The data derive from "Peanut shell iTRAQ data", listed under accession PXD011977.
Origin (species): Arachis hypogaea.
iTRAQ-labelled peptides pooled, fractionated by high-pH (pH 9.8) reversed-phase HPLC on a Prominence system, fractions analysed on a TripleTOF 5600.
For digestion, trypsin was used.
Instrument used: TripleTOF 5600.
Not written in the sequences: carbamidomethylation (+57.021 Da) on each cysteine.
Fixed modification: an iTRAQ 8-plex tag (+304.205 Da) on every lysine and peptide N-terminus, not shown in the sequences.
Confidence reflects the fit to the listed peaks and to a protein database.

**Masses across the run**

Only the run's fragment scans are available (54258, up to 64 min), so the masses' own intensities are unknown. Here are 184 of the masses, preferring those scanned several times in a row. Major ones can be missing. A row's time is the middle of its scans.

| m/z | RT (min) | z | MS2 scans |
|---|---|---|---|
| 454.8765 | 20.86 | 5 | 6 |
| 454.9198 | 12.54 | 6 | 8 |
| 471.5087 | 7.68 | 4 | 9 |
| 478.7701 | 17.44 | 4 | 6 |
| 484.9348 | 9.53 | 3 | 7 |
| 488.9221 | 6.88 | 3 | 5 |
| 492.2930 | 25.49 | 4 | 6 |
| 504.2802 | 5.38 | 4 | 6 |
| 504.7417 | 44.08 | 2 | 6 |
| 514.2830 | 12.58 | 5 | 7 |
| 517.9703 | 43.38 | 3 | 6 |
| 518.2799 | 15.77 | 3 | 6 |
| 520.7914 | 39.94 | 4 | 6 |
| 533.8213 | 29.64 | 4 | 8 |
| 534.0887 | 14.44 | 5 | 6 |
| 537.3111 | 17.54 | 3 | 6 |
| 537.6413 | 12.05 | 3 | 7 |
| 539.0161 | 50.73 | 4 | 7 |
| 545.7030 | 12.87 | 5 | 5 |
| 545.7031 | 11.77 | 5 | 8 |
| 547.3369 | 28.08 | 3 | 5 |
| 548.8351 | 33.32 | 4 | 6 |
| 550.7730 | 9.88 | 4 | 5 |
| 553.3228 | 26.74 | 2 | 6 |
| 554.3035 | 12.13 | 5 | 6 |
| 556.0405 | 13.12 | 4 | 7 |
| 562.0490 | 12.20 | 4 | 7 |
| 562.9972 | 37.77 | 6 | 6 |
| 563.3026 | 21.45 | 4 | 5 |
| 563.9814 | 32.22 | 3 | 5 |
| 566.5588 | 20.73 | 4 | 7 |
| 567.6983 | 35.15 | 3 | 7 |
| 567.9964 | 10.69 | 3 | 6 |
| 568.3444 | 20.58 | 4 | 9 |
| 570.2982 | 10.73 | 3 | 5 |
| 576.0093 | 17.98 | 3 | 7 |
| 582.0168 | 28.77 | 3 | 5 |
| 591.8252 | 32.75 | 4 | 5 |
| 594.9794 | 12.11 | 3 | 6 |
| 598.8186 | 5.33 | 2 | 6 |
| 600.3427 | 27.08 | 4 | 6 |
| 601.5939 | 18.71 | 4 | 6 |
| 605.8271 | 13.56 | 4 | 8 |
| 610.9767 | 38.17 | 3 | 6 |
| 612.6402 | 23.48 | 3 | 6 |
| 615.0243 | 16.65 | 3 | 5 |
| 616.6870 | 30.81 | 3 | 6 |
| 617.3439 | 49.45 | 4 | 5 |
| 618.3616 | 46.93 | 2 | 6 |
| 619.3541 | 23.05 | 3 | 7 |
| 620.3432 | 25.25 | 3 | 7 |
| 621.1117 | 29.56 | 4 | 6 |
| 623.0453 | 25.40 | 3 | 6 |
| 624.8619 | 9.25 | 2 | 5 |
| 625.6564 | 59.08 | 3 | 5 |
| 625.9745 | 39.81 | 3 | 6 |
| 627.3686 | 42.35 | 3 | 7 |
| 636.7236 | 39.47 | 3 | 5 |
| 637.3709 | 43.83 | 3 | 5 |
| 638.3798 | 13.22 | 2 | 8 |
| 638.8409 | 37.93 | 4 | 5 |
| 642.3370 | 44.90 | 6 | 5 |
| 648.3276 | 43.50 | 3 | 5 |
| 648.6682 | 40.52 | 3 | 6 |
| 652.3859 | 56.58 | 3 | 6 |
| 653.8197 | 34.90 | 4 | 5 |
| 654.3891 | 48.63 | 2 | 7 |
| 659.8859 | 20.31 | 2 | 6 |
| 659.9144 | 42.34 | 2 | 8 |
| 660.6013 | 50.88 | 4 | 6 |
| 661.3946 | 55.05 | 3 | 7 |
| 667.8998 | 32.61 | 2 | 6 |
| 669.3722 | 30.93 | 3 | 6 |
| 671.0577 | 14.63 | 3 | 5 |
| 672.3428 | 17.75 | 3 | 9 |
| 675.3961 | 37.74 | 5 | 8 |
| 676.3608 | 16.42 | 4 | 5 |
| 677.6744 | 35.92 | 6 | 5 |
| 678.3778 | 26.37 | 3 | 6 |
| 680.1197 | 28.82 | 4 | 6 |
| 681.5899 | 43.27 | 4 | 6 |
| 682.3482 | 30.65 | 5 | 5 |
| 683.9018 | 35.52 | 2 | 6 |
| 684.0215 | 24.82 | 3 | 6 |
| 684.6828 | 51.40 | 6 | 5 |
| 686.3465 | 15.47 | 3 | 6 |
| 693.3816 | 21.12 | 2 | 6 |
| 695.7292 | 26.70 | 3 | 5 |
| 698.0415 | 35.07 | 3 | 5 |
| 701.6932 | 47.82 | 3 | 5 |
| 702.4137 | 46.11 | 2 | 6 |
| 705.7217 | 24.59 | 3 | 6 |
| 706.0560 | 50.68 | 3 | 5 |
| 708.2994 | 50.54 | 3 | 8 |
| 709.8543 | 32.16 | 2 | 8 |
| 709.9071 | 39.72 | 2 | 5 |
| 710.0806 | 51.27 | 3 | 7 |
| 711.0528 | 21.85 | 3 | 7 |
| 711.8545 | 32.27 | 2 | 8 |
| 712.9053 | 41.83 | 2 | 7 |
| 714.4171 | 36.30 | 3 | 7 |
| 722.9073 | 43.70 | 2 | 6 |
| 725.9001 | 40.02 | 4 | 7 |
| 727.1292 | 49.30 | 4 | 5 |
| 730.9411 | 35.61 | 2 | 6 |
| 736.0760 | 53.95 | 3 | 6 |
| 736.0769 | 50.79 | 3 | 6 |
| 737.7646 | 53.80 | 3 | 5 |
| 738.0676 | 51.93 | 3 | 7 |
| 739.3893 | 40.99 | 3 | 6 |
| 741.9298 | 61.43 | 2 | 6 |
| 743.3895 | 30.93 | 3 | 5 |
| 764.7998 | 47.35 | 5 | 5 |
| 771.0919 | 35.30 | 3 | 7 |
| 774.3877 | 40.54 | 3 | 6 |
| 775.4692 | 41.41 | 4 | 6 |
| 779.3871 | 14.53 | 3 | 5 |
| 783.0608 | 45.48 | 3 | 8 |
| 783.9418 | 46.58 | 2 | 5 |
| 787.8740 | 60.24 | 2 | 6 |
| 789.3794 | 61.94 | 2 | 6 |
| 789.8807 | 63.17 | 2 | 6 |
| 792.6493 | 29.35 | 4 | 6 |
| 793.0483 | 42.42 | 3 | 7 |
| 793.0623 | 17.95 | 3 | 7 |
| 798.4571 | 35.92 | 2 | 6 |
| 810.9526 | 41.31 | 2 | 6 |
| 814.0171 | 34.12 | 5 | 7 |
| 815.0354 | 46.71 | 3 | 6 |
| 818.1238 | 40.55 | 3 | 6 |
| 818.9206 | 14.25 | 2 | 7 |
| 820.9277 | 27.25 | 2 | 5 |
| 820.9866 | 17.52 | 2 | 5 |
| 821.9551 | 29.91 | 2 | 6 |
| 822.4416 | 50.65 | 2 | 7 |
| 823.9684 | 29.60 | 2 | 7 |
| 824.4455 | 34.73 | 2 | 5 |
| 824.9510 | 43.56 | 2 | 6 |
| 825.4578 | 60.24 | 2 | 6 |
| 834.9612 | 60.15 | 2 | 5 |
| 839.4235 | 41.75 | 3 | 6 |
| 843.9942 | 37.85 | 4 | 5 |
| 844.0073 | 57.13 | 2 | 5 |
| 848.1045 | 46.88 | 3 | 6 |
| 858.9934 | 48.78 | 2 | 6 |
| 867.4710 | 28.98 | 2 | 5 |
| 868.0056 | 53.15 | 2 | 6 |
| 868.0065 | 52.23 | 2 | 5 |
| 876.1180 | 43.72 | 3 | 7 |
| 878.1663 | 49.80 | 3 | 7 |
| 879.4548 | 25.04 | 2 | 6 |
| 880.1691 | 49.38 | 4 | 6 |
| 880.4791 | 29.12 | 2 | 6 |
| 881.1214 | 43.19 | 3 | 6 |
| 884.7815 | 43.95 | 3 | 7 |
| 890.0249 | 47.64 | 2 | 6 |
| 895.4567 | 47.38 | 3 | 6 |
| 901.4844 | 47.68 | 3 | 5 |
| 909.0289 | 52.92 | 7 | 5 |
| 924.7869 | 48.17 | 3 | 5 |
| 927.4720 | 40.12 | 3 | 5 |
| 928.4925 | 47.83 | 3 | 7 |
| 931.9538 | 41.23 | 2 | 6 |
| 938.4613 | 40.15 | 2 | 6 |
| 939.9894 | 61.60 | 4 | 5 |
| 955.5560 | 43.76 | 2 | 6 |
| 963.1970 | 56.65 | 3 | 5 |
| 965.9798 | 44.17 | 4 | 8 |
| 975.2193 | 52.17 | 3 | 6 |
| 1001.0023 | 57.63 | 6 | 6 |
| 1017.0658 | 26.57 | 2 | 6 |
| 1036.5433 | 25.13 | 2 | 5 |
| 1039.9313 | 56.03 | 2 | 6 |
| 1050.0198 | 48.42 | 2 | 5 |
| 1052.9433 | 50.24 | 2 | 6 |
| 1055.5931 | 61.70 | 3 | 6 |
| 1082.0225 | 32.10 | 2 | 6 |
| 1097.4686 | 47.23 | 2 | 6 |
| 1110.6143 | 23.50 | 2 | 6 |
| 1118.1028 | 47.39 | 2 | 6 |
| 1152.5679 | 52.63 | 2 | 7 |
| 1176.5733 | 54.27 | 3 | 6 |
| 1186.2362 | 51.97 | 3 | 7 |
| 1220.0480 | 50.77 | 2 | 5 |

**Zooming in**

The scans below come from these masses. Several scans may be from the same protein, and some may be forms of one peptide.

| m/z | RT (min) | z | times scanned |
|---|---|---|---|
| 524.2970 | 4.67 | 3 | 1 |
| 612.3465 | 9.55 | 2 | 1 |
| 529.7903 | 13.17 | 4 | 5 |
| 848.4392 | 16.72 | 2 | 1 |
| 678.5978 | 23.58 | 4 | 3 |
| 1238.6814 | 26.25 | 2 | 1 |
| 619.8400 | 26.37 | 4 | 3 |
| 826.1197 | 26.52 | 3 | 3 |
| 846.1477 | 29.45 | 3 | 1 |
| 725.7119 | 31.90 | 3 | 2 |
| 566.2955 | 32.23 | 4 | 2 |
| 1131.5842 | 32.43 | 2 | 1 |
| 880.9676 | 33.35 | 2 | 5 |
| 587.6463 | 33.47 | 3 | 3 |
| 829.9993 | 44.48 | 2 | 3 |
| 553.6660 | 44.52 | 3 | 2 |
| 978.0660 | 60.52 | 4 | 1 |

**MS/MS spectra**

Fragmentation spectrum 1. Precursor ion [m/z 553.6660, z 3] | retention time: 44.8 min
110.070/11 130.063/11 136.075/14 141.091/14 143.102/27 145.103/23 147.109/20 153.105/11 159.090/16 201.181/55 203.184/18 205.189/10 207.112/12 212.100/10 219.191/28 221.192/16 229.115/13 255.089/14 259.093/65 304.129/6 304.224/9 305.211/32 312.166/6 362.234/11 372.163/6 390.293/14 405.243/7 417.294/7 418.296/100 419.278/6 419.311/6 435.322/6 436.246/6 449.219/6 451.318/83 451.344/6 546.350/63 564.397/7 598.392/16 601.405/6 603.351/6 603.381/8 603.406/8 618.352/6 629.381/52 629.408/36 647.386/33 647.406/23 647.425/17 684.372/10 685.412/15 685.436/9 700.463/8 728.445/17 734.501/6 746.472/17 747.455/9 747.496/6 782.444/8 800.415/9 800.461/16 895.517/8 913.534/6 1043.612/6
Assignment: LQTVIDSFK
Probability correct: 0.99
Fragment assignments: {"305.211": "tag ion", "418.296": "b1", "451.318": "y1", "546.350": "b2", "598.392": "y2", "629.381": "b3-18", "647.406": "b3", "685.412": "y3", "746.472": "b4", "782.444": "y4-18", "800.461": "y4", "895.517": "y5-18", "913.534": "y5", "1043.612": "b7-18"}

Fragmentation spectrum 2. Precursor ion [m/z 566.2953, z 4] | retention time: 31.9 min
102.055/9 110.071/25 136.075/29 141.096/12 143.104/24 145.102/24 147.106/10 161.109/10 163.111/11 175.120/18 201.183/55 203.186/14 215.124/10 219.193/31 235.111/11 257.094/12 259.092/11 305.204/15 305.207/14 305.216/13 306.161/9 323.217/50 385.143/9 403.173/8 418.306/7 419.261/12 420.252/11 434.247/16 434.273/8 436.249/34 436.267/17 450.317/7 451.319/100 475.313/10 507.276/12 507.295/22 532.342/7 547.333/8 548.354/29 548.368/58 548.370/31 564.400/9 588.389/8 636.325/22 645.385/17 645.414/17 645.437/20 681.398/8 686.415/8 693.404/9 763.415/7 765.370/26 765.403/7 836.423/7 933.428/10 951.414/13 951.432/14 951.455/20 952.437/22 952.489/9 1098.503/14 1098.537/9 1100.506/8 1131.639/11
Assignment: MAEEADFFGDTVPPK
Probability correct: 0.99
Fragment assignments: {"102.055": "immonium E", "323.217": "y3^2", "436.249": "b1", "451.319": "y1", "507.295": "b2", "548.370": "y2", "636.325": "b3", "645.414": "y3", "765.370": "b4", "836.423": "b5", "933.428": "b6-18", "951.432": "b6", "1098.503": "b7"}

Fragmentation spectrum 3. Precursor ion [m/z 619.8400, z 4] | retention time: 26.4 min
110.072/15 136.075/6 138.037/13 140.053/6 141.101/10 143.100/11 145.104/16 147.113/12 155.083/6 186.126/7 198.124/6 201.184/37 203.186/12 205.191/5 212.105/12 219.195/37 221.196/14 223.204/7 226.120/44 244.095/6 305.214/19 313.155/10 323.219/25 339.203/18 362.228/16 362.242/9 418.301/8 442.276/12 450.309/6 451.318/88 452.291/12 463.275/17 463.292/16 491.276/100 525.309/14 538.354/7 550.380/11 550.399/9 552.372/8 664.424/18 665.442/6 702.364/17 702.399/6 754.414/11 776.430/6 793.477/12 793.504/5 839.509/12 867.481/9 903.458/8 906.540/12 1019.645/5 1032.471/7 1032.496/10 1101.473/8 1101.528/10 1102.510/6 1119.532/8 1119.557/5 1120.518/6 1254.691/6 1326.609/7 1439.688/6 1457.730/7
Assignment: GEPNSNESPQLLLENVK
Probability correct: 0.99
Fragment assignments: {"305.214": "tag ion", "339.203": "int(PQL)", "362.228": "b1", "451.318": "y1", "463.275": "a2", "491.276": "b2", "550.380": "y2", "664.424": "y3", "702.364": "b4", "793.477": "y4", "903.458": "b6", "906.540": "y5", "1019.645": "y6", "1032.496": "b7", "1101.528": "b8-18", "1102.510": "b8-17", "1119.532": "b8", "1326.609": "b10-18", "1439.688": "b11-18", "1457.730": "b11"}

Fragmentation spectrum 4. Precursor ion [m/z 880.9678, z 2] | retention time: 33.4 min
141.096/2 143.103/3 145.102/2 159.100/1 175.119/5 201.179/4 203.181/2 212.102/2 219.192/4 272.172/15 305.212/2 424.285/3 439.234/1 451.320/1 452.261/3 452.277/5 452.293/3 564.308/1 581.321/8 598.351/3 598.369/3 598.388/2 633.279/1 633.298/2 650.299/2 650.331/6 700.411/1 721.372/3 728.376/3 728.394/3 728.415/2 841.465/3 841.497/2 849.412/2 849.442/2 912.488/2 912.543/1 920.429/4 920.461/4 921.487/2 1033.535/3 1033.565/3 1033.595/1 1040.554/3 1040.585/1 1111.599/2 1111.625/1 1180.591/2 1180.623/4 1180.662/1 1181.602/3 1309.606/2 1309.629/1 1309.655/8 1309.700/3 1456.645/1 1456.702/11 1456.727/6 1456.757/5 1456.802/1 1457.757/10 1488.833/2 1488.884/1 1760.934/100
Assignment: FEFIAQAPNYTR
Probability correct: 0.99
Fragment assignments: {"175.119": "y1", "305.212": "tag ion", "424.285": "a1", "439.234": "y3", "452.277": "b1", "581.321": "b2", "633.298": "y5-17", "650.331": "y5", "721.372": "y6", "728.394": "b3", "841.465": "b4", "849.412": "y7", "920.461": "y8", "1033.535": "y9", "1040.585": "b6", "1111.599": "b7", "1180.623": "y10", "1309.655": "y11", "1760.934": "prec"}

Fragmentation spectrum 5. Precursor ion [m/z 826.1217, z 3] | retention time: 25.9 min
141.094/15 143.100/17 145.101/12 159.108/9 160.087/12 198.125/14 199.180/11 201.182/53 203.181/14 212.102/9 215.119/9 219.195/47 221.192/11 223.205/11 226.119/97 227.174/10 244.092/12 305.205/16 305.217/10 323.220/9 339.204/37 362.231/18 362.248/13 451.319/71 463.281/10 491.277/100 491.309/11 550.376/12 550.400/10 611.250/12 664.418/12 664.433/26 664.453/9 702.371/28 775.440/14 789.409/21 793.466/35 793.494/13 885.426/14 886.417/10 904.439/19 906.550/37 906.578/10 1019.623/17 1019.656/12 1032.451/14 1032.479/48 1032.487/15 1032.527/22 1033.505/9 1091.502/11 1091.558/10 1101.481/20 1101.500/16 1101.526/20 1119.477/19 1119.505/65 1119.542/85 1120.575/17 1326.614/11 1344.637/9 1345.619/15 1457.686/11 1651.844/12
Same neutral mass as scan 3, at another charge and at about the same time. Recurring here: that scan's b4, b7, y1, y2, y3, y4, y5 and y6.
Assignment: GEPNSNESPQLLLENVK
Probability correct: 0.99
Fragment assignments: {"339.204": "int(PQL)", "362.231": "b1", "451.319": "y1", "463.281": "a2", "491.277": "b2", "550.376": "y2", "664.433": "y3", "702.371": "b4", "789.409": "b5", "793.466": "y4", "885.426": "b6-18", "886.417": "b6-17", "906.550": "y5", "1019.656": "y6", "1032.487": "b7", "1101.500": "b8-18", "1119.505": "b8", "1326.614": "b10-18", "1344.637": "b10"}

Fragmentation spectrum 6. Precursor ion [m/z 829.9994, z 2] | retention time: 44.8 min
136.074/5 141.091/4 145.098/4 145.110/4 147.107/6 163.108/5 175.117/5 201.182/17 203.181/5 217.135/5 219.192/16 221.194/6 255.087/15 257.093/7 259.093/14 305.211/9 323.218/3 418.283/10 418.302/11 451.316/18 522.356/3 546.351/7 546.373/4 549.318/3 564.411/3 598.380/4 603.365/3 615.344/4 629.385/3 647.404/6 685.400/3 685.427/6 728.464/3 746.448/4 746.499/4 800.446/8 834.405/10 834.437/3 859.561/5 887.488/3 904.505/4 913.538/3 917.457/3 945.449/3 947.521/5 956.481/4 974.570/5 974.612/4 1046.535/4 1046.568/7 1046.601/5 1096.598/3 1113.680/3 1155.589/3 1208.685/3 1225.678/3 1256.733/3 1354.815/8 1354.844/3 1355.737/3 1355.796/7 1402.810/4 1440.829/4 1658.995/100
Same neutral mass as scan 1, in a different charge state and at about the same time. The peaks in common include scan 1's b1, b2, b3, y1, y2, y3, y4 and y5.
Assignment: LQTVIDSFK
Probability correct: 0.99
Fragment assignments: {"305.211": "tag ion", "418.302": "b1", "451.316": "y1", "546.351": "b2", "598.380": "y2", "629.385": "b3-18", "647.404": "b3", "685.427": "y3", "728.464": "b4-18", "800.446": "y4", "859.561": "b5", "913.538": "y5", "974.570": "b6", "1096.598": "y7-17", "1208.685": "b8", "1658.995": "prec"}

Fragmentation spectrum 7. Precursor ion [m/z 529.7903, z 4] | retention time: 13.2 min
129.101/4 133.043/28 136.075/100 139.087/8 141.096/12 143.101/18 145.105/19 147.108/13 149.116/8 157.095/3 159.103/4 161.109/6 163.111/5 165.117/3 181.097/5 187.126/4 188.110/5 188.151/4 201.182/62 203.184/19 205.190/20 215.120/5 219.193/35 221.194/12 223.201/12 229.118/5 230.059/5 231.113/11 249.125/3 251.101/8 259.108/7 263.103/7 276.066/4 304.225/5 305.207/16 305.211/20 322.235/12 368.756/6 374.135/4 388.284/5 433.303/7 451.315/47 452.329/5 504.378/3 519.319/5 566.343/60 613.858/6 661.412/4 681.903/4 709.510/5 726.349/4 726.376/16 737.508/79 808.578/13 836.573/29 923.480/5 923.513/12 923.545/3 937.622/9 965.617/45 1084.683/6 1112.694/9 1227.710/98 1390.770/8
Assignment: KVEFDYCDK
Probability correct: 0.99
Fragment assignments: {"133.043": "immonium C(cam)", "136.075": "immonium Y", "229.118": "int(VE)", "263.103": "int(FD)", "305.211": "tag ion", "433.303": "y1-18", "451.315": "y1", "566.343": "y2", "709.510": "a1", "726.376": "y3", "737.508": "b1", "808.578": "a2", "836.573": "b2", "937.622": "a3", "965.617": "b3", "1084.683": "a4", "1112.694": "b4", "1227.710": "b5", "1390.770": "b6"}

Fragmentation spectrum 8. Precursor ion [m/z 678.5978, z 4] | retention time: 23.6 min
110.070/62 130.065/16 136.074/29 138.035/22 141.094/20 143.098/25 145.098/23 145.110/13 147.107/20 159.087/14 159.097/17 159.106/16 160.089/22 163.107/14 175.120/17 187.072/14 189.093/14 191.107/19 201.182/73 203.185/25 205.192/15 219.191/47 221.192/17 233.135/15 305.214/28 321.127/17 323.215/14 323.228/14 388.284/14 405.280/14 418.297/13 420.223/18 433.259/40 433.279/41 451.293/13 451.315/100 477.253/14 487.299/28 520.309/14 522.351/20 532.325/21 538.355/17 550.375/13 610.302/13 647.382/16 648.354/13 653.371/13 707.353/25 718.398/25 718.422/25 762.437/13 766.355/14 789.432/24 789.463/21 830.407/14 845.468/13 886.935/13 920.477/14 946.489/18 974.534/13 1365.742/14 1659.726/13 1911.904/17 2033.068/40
Assignment: QVADAMDVEMHAGLASEGGSK
Probability correct: 0.90
Fragment assignments: {"110.070": "immonium H", "405.280": "a1", "433.279": "b1", "451.315": "y1", "538.355": "y2", "718.398": "b4", "766.355": "b11^2", "789.432": "b5", "830.407": "b13^2", "886.935": "b14^2", "920.477": "b6"}

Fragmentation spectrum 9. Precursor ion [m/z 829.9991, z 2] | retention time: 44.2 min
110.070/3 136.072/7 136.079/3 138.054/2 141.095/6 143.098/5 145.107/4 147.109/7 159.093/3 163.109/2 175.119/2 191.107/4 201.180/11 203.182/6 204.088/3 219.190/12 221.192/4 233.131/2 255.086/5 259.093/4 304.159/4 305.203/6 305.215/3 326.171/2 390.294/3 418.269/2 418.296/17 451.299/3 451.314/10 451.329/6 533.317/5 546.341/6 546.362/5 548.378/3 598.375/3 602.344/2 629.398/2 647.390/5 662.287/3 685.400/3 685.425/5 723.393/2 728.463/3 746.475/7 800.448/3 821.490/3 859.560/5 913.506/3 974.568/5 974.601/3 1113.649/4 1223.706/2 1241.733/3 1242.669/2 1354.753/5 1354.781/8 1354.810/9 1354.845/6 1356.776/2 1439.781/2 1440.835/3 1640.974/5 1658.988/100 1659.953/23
Same precursor as scan 6. Recurring here: scan 6's b2, b3, b5, b6, y1, y2, y3 and y4.
Assignment: LQTVIDSFK
Probability correct: 0.99
Fragment assignments: {"305.215": "tag ion", "390.294": "a1", "418.296": "b1", "451.314": "y1", "546.362": "b2", "598.375": "y2", "629.398": "b3-18", "647.390": "b3", "685.425": "y3", "728.463": "b4-18", "746.475": "b4", "800.448": "y4", "821.490": "prec-17^2", "859.560": "b5", "974.568": "b6", "1113.649": "y7", "1223.706": "y8-18", "1658.988": "prec"}

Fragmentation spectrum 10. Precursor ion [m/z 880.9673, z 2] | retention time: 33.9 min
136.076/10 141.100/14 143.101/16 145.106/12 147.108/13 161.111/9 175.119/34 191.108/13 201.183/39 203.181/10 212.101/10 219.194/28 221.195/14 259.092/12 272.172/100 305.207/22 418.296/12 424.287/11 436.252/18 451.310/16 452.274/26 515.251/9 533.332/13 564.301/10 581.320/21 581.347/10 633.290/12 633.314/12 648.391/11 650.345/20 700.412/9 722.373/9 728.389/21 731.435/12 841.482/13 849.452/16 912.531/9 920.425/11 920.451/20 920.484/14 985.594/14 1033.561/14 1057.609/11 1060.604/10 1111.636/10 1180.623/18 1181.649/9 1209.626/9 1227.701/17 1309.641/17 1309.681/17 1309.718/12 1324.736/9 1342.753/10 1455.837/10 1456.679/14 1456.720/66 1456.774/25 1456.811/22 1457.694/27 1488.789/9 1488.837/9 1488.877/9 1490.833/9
The same precursor as scan 4. Shared peaks include scan 4's b1, b2, b3, b4, y1, y8, y10 and y11.
Assignment: FEFIAQAPNYTR
Probability correct: 0.99
Fragment assignments: {"136.076": "immonium Y", "175.119": "y1", "424.287": "a1", "452.274": "b1", "581.320": "b2", "633.290": "y5-17", "728.389": "b3", "841.482": "b4", "912.531": "b5", "920.451": "y8", "1033.561": "y9", "1180.623": "y10", "1309.641": "y11"}

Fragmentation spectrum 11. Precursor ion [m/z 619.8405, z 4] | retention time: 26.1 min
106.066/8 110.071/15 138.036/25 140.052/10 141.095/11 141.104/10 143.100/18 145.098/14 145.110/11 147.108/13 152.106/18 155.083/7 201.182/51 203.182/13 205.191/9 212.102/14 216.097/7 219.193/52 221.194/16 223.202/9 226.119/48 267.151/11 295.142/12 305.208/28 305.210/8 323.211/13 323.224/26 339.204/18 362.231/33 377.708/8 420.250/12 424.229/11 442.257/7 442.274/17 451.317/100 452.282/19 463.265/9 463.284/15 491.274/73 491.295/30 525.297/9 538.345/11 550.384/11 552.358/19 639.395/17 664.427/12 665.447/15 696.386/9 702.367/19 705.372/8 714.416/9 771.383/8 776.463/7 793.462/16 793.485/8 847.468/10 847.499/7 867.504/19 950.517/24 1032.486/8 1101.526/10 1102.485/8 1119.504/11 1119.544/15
Same precursor as scan 3 and at about the same time. Recurring here: that scan's b1, b2, b4, b7, y1, y2, y3 and y4.
Assignment: GEPNSNESPQLLLENVK
Probability correct: 0.99
Fragment assignments: {"305.210": "tag ion", "362.231": "b1", "451.317": "y1", "452.282": "int(PQLL)", "463.284": "a2", "491.274": "b2", "550.384": "y2", "664.427": "y3", "702.367": "b4", "714.416": "y10-17^2", "771.383": "b5-18", "793.462": "y4", "1032.486": "b7", "1102.485": "b8-17", "1119.504": "b8"}

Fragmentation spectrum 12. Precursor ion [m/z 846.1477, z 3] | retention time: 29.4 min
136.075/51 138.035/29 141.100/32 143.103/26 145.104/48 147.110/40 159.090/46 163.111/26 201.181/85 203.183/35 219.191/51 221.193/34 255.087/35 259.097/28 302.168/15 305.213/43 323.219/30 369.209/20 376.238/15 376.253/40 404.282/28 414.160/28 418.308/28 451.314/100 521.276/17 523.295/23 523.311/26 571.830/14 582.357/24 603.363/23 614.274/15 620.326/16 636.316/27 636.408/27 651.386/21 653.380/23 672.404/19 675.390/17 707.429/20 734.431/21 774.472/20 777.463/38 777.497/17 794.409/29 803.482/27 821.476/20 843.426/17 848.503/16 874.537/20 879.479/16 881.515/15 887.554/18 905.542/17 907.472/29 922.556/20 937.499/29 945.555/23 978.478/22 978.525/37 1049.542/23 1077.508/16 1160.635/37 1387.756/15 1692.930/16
Assignment: VQASIAANTWVVSGAPQTK
Probability correct: 0.99
Fragment assignments: {"159.090": "immonium W", "404.282": "b1", "451.314": "y1", "603.363": "b3", "672.404": "b4-18", "777.463": "y4", "803.482": "b5", "848.503": "y5", "874.537": "b6", "905.542": "y6", "945.555": "b7", "1160.635": "b9"}

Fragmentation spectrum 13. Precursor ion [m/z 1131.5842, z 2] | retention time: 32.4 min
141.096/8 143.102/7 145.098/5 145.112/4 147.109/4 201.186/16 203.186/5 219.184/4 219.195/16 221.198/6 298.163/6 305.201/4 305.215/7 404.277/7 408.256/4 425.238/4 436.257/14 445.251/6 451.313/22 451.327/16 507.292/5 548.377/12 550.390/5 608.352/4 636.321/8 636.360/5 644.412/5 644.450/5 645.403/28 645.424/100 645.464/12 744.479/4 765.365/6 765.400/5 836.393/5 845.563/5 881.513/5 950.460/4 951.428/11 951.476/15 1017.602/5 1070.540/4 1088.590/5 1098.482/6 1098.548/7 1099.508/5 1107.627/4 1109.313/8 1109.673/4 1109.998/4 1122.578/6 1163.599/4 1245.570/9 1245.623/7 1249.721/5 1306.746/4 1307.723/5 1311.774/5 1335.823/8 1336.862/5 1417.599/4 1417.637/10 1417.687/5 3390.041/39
Same neutral mass as scan 2, in a different charge state. Shared peaks include that scan's b1, b2, b3, b4, b6, y1, y2 and y3.
Assignment: MAEEADFFGDTVPPK
Probability correct: 0.99
Fragment assignments: {"408.256": "a1", "436.257": "b1", "451.313": "y1", "507.292": "b2", "548.377": "y2", "636.321": "b3", "645.424": "y3", "744.479": "y4", "765.365": "b4", "951.428": "b6", "1017.602": "y7", "1122.578": "prec-18^2", "1245.570": "b8", "1417.637": "b10"}

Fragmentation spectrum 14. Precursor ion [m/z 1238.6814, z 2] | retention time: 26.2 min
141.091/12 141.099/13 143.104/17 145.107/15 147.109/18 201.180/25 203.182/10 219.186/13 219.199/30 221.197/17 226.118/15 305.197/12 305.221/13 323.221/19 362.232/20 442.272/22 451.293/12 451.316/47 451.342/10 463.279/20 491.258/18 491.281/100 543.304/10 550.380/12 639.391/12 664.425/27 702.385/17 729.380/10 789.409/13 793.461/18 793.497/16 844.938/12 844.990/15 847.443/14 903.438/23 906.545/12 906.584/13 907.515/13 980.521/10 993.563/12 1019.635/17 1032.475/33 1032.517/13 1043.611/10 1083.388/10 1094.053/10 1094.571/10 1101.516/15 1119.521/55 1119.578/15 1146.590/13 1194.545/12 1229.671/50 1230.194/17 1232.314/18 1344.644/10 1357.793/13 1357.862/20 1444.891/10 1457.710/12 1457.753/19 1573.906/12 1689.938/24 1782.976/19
Same neutral mass as scan 5, at another charge and at about the same time. The peaks in common include scan 5's b8, b10, y1, y2, y3, y4, y5 and y6.
Assignment: GEPNSNESPQLLLENVK
Probability correct: 0.99
Fragment assignments: {"226.118": "int(PQ)", "362.232": "b1", "451.316": "y1", "463.279": "a2", "491.281": "b2", "550.380": "y2", "664.425": "y3", "702.385": "b4", "789.409": "b5", "793.461": "y4", "903.438": "b6", "906.545": "y5", "993.563": "y15^2", "1019.635": "y6", "1032.475": "b7", "1101.516": "b8-18", "1119.521": "b8", "1229.671": "prec-18^2", "1344.644": "b10", "1357.862": "y9", "1444.891": "y10", "1457.710": "b11", "1573.906": "y11"}

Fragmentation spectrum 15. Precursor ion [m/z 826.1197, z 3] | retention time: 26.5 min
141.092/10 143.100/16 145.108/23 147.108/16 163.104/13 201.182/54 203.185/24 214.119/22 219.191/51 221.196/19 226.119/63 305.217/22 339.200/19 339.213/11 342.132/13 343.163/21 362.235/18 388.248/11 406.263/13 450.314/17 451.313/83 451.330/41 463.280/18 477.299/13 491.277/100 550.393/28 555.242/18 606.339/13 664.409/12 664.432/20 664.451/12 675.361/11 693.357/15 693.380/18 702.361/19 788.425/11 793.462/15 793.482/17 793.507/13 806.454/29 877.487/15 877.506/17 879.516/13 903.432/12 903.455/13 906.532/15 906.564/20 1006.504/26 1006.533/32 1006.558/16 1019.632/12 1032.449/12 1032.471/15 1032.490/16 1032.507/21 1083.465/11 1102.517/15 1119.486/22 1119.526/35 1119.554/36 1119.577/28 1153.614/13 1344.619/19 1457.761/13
The same neutral mass as scan 11, at another charge and at about the same time. The peaks in common include scan 11's b2, b4, b7, b8, y1, y2, y3 and y4.
Assignment: GEPNSNESPQLLLENVK
Probability correct: 0.99
Fragment assignments: {"343.163": "int(ENV)", "362.235": "b1", "451.313": "y1", "463.280": "a2", "491.277": "b2", "550.393": "y2", "664.432": "y3", "702.361": "b4", "793.462": "y4", "903.455": "b6", "906.564": "y5", "1019.632": "y6", "1032.490": "b7", "1102.517": "b8-17", "1119.526": "b8", "1344.619": "b10"}

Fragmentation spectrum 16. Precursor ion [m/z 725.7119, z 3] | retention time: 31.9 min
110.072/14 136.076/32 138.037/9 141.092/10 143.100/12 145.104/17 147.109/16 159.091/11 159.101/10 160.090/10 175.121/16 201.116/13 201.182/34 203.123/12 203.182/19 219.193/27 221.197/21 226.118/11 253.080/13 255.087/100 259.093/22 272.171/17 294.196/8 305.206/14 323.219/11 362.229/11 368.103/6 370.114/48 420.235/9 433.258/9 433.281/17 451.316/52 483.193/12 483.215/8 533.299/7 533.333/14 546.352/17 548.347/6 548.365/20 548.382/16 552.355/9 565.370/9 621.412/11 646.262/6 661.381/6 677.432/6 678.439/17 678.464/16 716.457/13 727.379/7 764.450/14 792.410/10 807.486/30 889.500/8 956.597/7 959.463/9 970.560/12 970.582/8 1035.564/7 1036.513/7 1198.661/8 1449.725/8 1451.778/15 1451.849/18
Assignment: DILQDM[Oxidation]LFDPDTK
Probability correct: 0.90
Fragment assignments: {"420.235": "b1", "451.316": "y1", "533.333": "b2", "552.355": "y2", "764.450": "y4", "889.500": "b5", "1036.513": "b6"}

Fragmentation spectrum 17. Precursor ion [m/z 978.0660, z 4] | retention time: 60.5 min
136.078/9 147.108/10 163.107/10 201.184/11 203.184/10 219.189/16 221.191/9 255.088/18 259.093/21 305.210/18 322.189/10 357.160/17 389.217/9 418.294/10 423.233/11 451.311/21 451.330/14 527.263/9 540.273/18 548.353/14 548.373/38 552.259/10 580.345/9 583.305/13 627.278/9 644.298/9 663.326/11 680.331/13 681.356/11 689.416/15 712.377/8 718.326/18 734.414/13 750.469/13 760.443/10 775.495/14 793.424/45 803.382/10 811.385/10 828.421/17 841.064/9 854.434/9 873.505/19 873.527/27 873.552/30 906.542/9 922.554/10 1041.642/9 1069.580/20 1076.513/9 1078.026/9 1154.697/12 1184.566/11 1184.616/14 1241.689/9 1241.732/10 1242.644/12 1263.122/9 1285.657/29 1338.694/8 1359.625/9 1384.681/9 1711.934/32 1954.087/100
Assignment: IGVN[Deamidated]AIPAIEEVNIFKDDVVIQFLNPK
Probability correct: 0.85
Fragment assignments: {"305.210": "tag ion", "418.294": "b1", "451.311": "y1", "548.373": "y2", "689.416": "b4", "760.443": "b5", "775.495": "y4", "873.527": "b6", "922.554": "y5", "1041.642": "b8", "1154.697": "b9"}

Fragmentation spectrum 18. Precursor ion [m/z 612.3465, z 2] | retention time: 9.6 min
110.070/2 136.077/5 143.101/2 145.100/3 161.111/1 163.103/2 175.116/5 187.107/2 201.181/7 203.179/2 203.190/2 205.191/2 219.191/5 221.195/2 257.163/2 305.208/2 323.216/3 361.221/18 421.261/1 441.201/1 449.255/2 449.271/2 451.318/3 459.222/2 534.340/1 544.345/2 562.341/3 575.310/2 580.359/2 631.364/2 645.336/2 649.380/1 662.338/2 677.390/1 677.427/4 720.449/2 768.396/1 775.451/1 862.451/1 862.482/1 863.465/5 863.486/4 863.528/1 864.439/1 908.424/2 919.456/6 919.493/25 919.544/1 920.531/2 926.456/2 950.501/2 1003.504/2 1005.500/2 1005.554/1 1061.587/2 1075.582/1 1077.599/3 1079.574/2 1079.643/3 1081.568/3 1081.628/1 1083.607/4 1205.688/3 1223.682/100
Assignment: GSISVDSVR
Probability correct: 0.99
Fragment assignments: {"175.116": "y1", "257.163": "y2-17", "305.208": "tag ion", "361.221": "y3", "421.261": "a2", "449.271": "b2", "459.222": "y4-17", "544.345": "b3-18", "562.341": "b3", "575.310": "y5", "631.364": "b4-18", "649.380": "b4", "662.338": "y6", "862.451": "y8", "863.486": "b6", "950.501": "b7", "1223.682": "prec"}

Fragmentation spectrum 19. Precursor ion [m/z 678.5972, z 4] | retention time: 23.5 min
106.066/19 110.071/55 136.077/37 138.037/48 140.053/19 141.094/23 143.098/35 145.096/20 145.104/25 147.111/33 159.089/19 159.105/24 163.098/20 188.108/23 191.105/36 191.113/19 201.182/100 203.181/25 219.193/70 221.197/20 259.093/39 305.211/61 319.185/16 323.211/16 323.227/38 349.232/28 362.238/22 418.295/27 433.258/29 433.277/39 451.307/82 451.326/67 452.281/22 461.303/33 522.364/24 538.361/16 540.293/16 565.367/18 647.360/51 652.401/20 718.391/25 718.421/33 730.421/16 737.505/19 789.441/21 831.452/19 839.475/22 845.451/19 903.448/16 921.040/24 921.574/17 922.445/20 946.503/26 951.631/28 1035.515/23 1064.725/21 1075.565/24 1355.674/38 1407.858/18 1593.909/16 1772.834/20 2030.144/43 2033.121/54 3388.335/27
The same precursor as scan 8 and at about the same time. Recurring here: scan 8's b1, b4, b5 and y1.
Assignment: QVADAMDVEMHAGLASEGGSK
Probability correct: 0.90
Fragment assignments: {"110.071": "immonium H", "305.211": "tag ion", "433.277": "b1", "451.326": "y1", "652.401": "y4", "718.391": "b4", "789.441": "b5", "903.448": "b6-17", "922.445": "b15^2", "1035.515": "b7", "1772.834": "b14"}

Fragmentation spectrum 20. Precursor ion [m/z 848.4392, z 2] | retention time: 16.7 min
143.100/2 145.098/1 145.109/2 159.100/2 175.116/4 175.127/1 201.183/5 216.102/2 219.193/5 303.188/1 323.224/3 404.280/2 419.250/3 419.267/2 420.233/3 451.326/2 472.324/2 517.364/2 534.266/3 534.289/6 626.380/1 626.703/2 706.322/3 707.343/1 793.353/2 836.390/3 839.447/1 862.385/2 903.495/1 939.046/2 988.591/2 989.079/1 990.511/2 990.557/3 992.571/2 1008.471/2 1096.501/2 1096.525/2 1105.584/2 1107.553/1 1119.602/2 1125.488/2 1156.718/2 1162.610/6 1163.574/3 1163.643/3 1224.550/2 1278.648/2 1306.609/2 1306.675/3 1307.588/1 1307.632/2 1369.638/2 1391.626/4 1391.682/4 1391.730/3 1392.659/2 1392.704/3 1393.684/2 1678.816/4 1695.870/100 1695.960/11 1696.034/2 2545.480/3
Assignment: NDGDSSMNVIAIR
Probability correct: 0.99
Fragment assignments: {"175.116": "y1", "419.250": "b1", "472.324": "y4", "534.289": "b2", "706.322": "b4", "793.353": "b5", "839.447": "prec-18^2", "862.385": "b6-18", "903.495": "y8", "990.557": "y9", "1105.584": "y10", "1125.488": "b8", "1162.610": "y11", "1224.550": "b9", "1391.626": "b11-17", "1695.870": "prec"}

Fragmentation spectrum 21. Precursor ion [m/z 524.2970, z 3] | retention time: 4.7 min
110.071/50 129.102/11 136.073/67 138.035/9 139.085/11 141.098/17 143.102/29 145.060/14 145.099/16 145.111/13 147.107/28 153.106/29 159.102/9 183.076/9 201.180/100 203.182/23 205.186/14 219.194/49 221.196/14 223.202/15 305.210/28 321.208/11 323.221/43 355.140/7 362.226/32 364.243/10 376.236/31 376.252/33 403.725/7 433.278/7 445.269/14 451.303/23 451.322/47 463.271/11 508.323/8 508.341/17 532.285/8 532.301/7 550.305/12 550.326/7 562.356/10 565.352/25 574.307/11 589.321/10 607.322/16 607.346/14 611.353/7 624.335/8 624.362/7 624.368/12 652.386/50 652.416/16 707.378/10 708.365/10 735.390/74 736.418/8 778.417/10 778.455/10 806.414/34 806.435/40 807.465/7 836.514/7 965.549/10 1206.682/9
Assignment: ASSGQAISGGK
Probability correct: 0.90
Fragment assignments: {"376.252": "b1", "445.269": "b2-18", "451.322": "y1", "508.341": "y2", "532.301": "b3-18", "550.305": "b3", "565.352": "y3", "589.321": "b4-18", "607.346": "b4", "652.386": "y4", "735.390": "b5", "806.435": "b6", "836.514": "y6"}

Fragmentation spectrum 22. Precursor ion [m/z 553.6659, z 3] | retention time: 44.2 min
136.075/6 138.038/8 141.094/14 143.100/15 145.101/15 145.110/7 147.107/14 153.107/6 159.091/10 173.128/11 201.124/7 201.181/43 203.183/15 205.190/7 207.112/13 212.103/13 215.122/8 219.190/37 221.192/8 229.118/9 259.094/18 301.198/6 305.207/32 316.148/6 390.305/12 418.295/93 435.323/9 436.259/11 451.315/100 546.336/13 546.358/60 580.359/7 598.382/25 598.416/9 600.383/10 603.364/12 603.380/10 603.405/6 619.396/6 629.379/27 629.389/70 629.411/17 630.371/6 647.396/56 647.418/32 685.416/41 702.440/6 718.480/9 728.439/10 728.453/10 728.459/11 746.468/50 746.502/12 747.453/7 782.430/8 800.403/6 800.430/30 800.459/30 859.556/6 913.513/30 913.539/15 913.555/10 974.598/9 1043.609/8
Same precursor as scan 1. The peaks in common include scan 1's b2, b3, b4, y1, y2, y3, y4 and y5.
Assignment: LQTVIDSFK
Probability correct: 0.99
Fragment assignments: {"173.128": "int(TV-28)", "201.124": "int(TV)", "229.118": "int(ID)", "316.148": "int(IDS)", "390.305": "a1", "418.295": "b1", "451.315": "y1", "546.358": "b2", "598.382": "y2", "619.396": "a3", "629.389": "b3-18", "630.371": "b3-17", "647.396": "b3", "685.416": "y3", "728.459": "b4-18", "746.468": "b4", "782.430": "y4-18", "800.459": "y4", "859.556": "b5", "913.539": "y5", "974.598": "b6", "1043.609": "b7-18"}

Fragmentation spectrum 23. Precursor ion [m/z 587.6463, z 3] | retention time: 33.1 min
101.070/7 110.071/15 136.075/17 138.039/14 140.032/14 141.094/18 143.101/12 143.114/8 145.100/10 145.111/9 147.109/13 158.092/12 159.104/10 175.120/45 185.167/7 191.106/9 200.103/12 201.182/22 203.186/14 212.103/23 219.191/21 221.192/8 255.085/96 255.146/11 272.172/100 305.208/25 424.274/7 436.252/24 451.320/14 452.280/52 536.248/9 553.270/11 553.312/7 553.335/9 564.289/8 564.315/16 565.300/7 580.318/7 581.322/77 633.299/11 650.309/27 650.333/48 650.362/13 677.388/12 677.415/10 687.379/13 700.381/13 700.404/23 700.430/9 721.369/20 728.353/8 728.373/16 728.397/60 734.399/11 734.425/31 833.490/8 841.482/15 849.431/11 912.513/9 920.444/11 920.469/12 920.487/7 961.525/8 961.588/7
The same neutral mass as scan 10, at another charge. The peaks in common include that scan's b1, b2, b3, b4, b5, y1 and y8.
Assignment: FEFIAQAPNYTR
Probability correct: 0.99
Fragment assignments: {"136.075": "immonium Y", "158.092": "y1-17", "175.120": "y1", "452.280": "b1", "536.248": "y4-17", "553.270": "y4", "553.335": "a2", "581.322": "b2", "633.299": "y5-17", "650.333": "y5", "700.404": "a3", "721.369": "y6", "728.397": "b3", "841.482": "b4", "849.431": "y7", "912.513": "b5", "920.469": "y8"}

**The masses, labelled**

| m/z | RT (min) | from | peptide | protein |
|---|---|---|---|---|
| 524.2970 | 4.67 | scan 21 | ASSGQAISGGK | MD-2-related lipid-recognition domain-containing protein (A0A445A645) |
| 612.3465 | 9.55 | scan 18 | GSISVDSVR | Dipeptidylpeptidase IV N-terminal domain-containing protein (A0A445BT13) |
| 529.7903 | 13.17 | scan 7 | KVEFDYCDK | MD-2-related lipid-recognition domain-containing protein (A0A445A645) |
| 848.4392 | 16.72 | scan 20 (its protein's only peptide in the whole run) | NDGDSSMNVIAIR | Translocon-associated protein subunit alpha (A0A445A7P6) (rests on one peptide) |
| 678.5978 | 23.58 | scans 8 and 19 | QVADAMDVEMHAGLASEGGSK | Phosphotransferase (A0A445DXW4) |
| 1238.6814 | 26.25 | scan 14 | GEPNSNESPQLLLENVK | Dipeptidylpeptidase IV N-terminal domain-containing protein (A0A445BT13) |
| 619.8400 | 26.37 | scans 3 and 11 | GEPNSNESPQLLLENVK | Dipeptidylpeptidase IV N-terminal domain-containing protein (A0A445BT13) |
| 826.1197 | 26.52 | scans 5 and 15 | GEPNSNESPQLLLENVK | Dipeptidylpeptidase IV N-terminal domain-containing protein (A0A445BT13) |
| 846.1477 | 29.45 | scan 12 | VQASIAANTWVVSGAPQTK | Nascent polypeptide-associated complex subunit beta (A0A445E4V3) |
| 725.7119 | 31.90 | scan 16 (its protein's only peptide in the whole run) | DILQDM[Oxidation]LFDPDTK | RRM domain-containing protein (A0A444ZB65) (rests on one peptide) |
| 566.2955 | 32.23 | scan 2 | MAEEADFFGDTVPPK | Phosphotransferase (A0A445DXW4) |
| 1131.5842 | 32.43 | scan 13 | MAEEADFFGDTVPPK | Phosphotransferase (A0A445DXW4) |
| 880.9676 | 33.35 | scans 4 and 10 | FEFIAQAPNYTR | PsbP C-terminal domain-containing protein (A0A445DAB3) |
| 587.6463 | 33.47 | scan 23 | FEFIAQAPNYTR | PsbP C-terminal domain-containing protein (A0A445DAB3) |
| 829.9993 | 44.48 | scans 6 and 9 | LQTVIDSFK | PsbP C-terminal domain-containing protein (A0A445DAB3) |
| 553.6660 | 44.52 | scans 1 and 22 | LQTVIDSFK | PsbP C-terminal domain-containing protein (A0A445DAB3) |
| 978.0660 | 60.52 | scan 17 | IGVN[Deamidated]AIPAIEEVNIFKDDVVIQFLNPK | Nascent polypeptide-associated complex subunit beta (A0A445E4V3) |

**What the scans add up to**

- Scans 1, 4, 6, 9, 10, 22 and 23: 2 peptides of PsbP C-terminal domain-containing protein (Ahy_A04g017221, A0A445DAB3). These scans cover residues 186-197 and 229-237 of its 241 residues.
- Scans 2, 8, 13 and 19: 2 peptides of Phosphotransferase (Ahy_A03g014503, A0A445DXW4). These scans cover residues 105-125 and 382-396 of its 546 residues.
- Scans 3, 5, 11, 14, 15 and 18: 2 peptides of Dipeptidylpeptidase IV N-terminal domain-containing protein (Ahy_A08g038268, A0A445BT13). These scans cover residues 291-299 and 379-395 of its 703 residues.
- Scans 7 and 21: 2 peptides of MD-2-related lipid-recognition domain-containing protein (Ahy_B03g067213, A0A445A645). These scans cover residues 25-33 and 63-73 of its 155 residues.
- Scans 12 and 17: 2 peptides of Nascent polypeptide-associated complex subunit beta (Ahy_A03g016874, A0A445E4V3). These scans cover residues 46-91 of its 159 residues.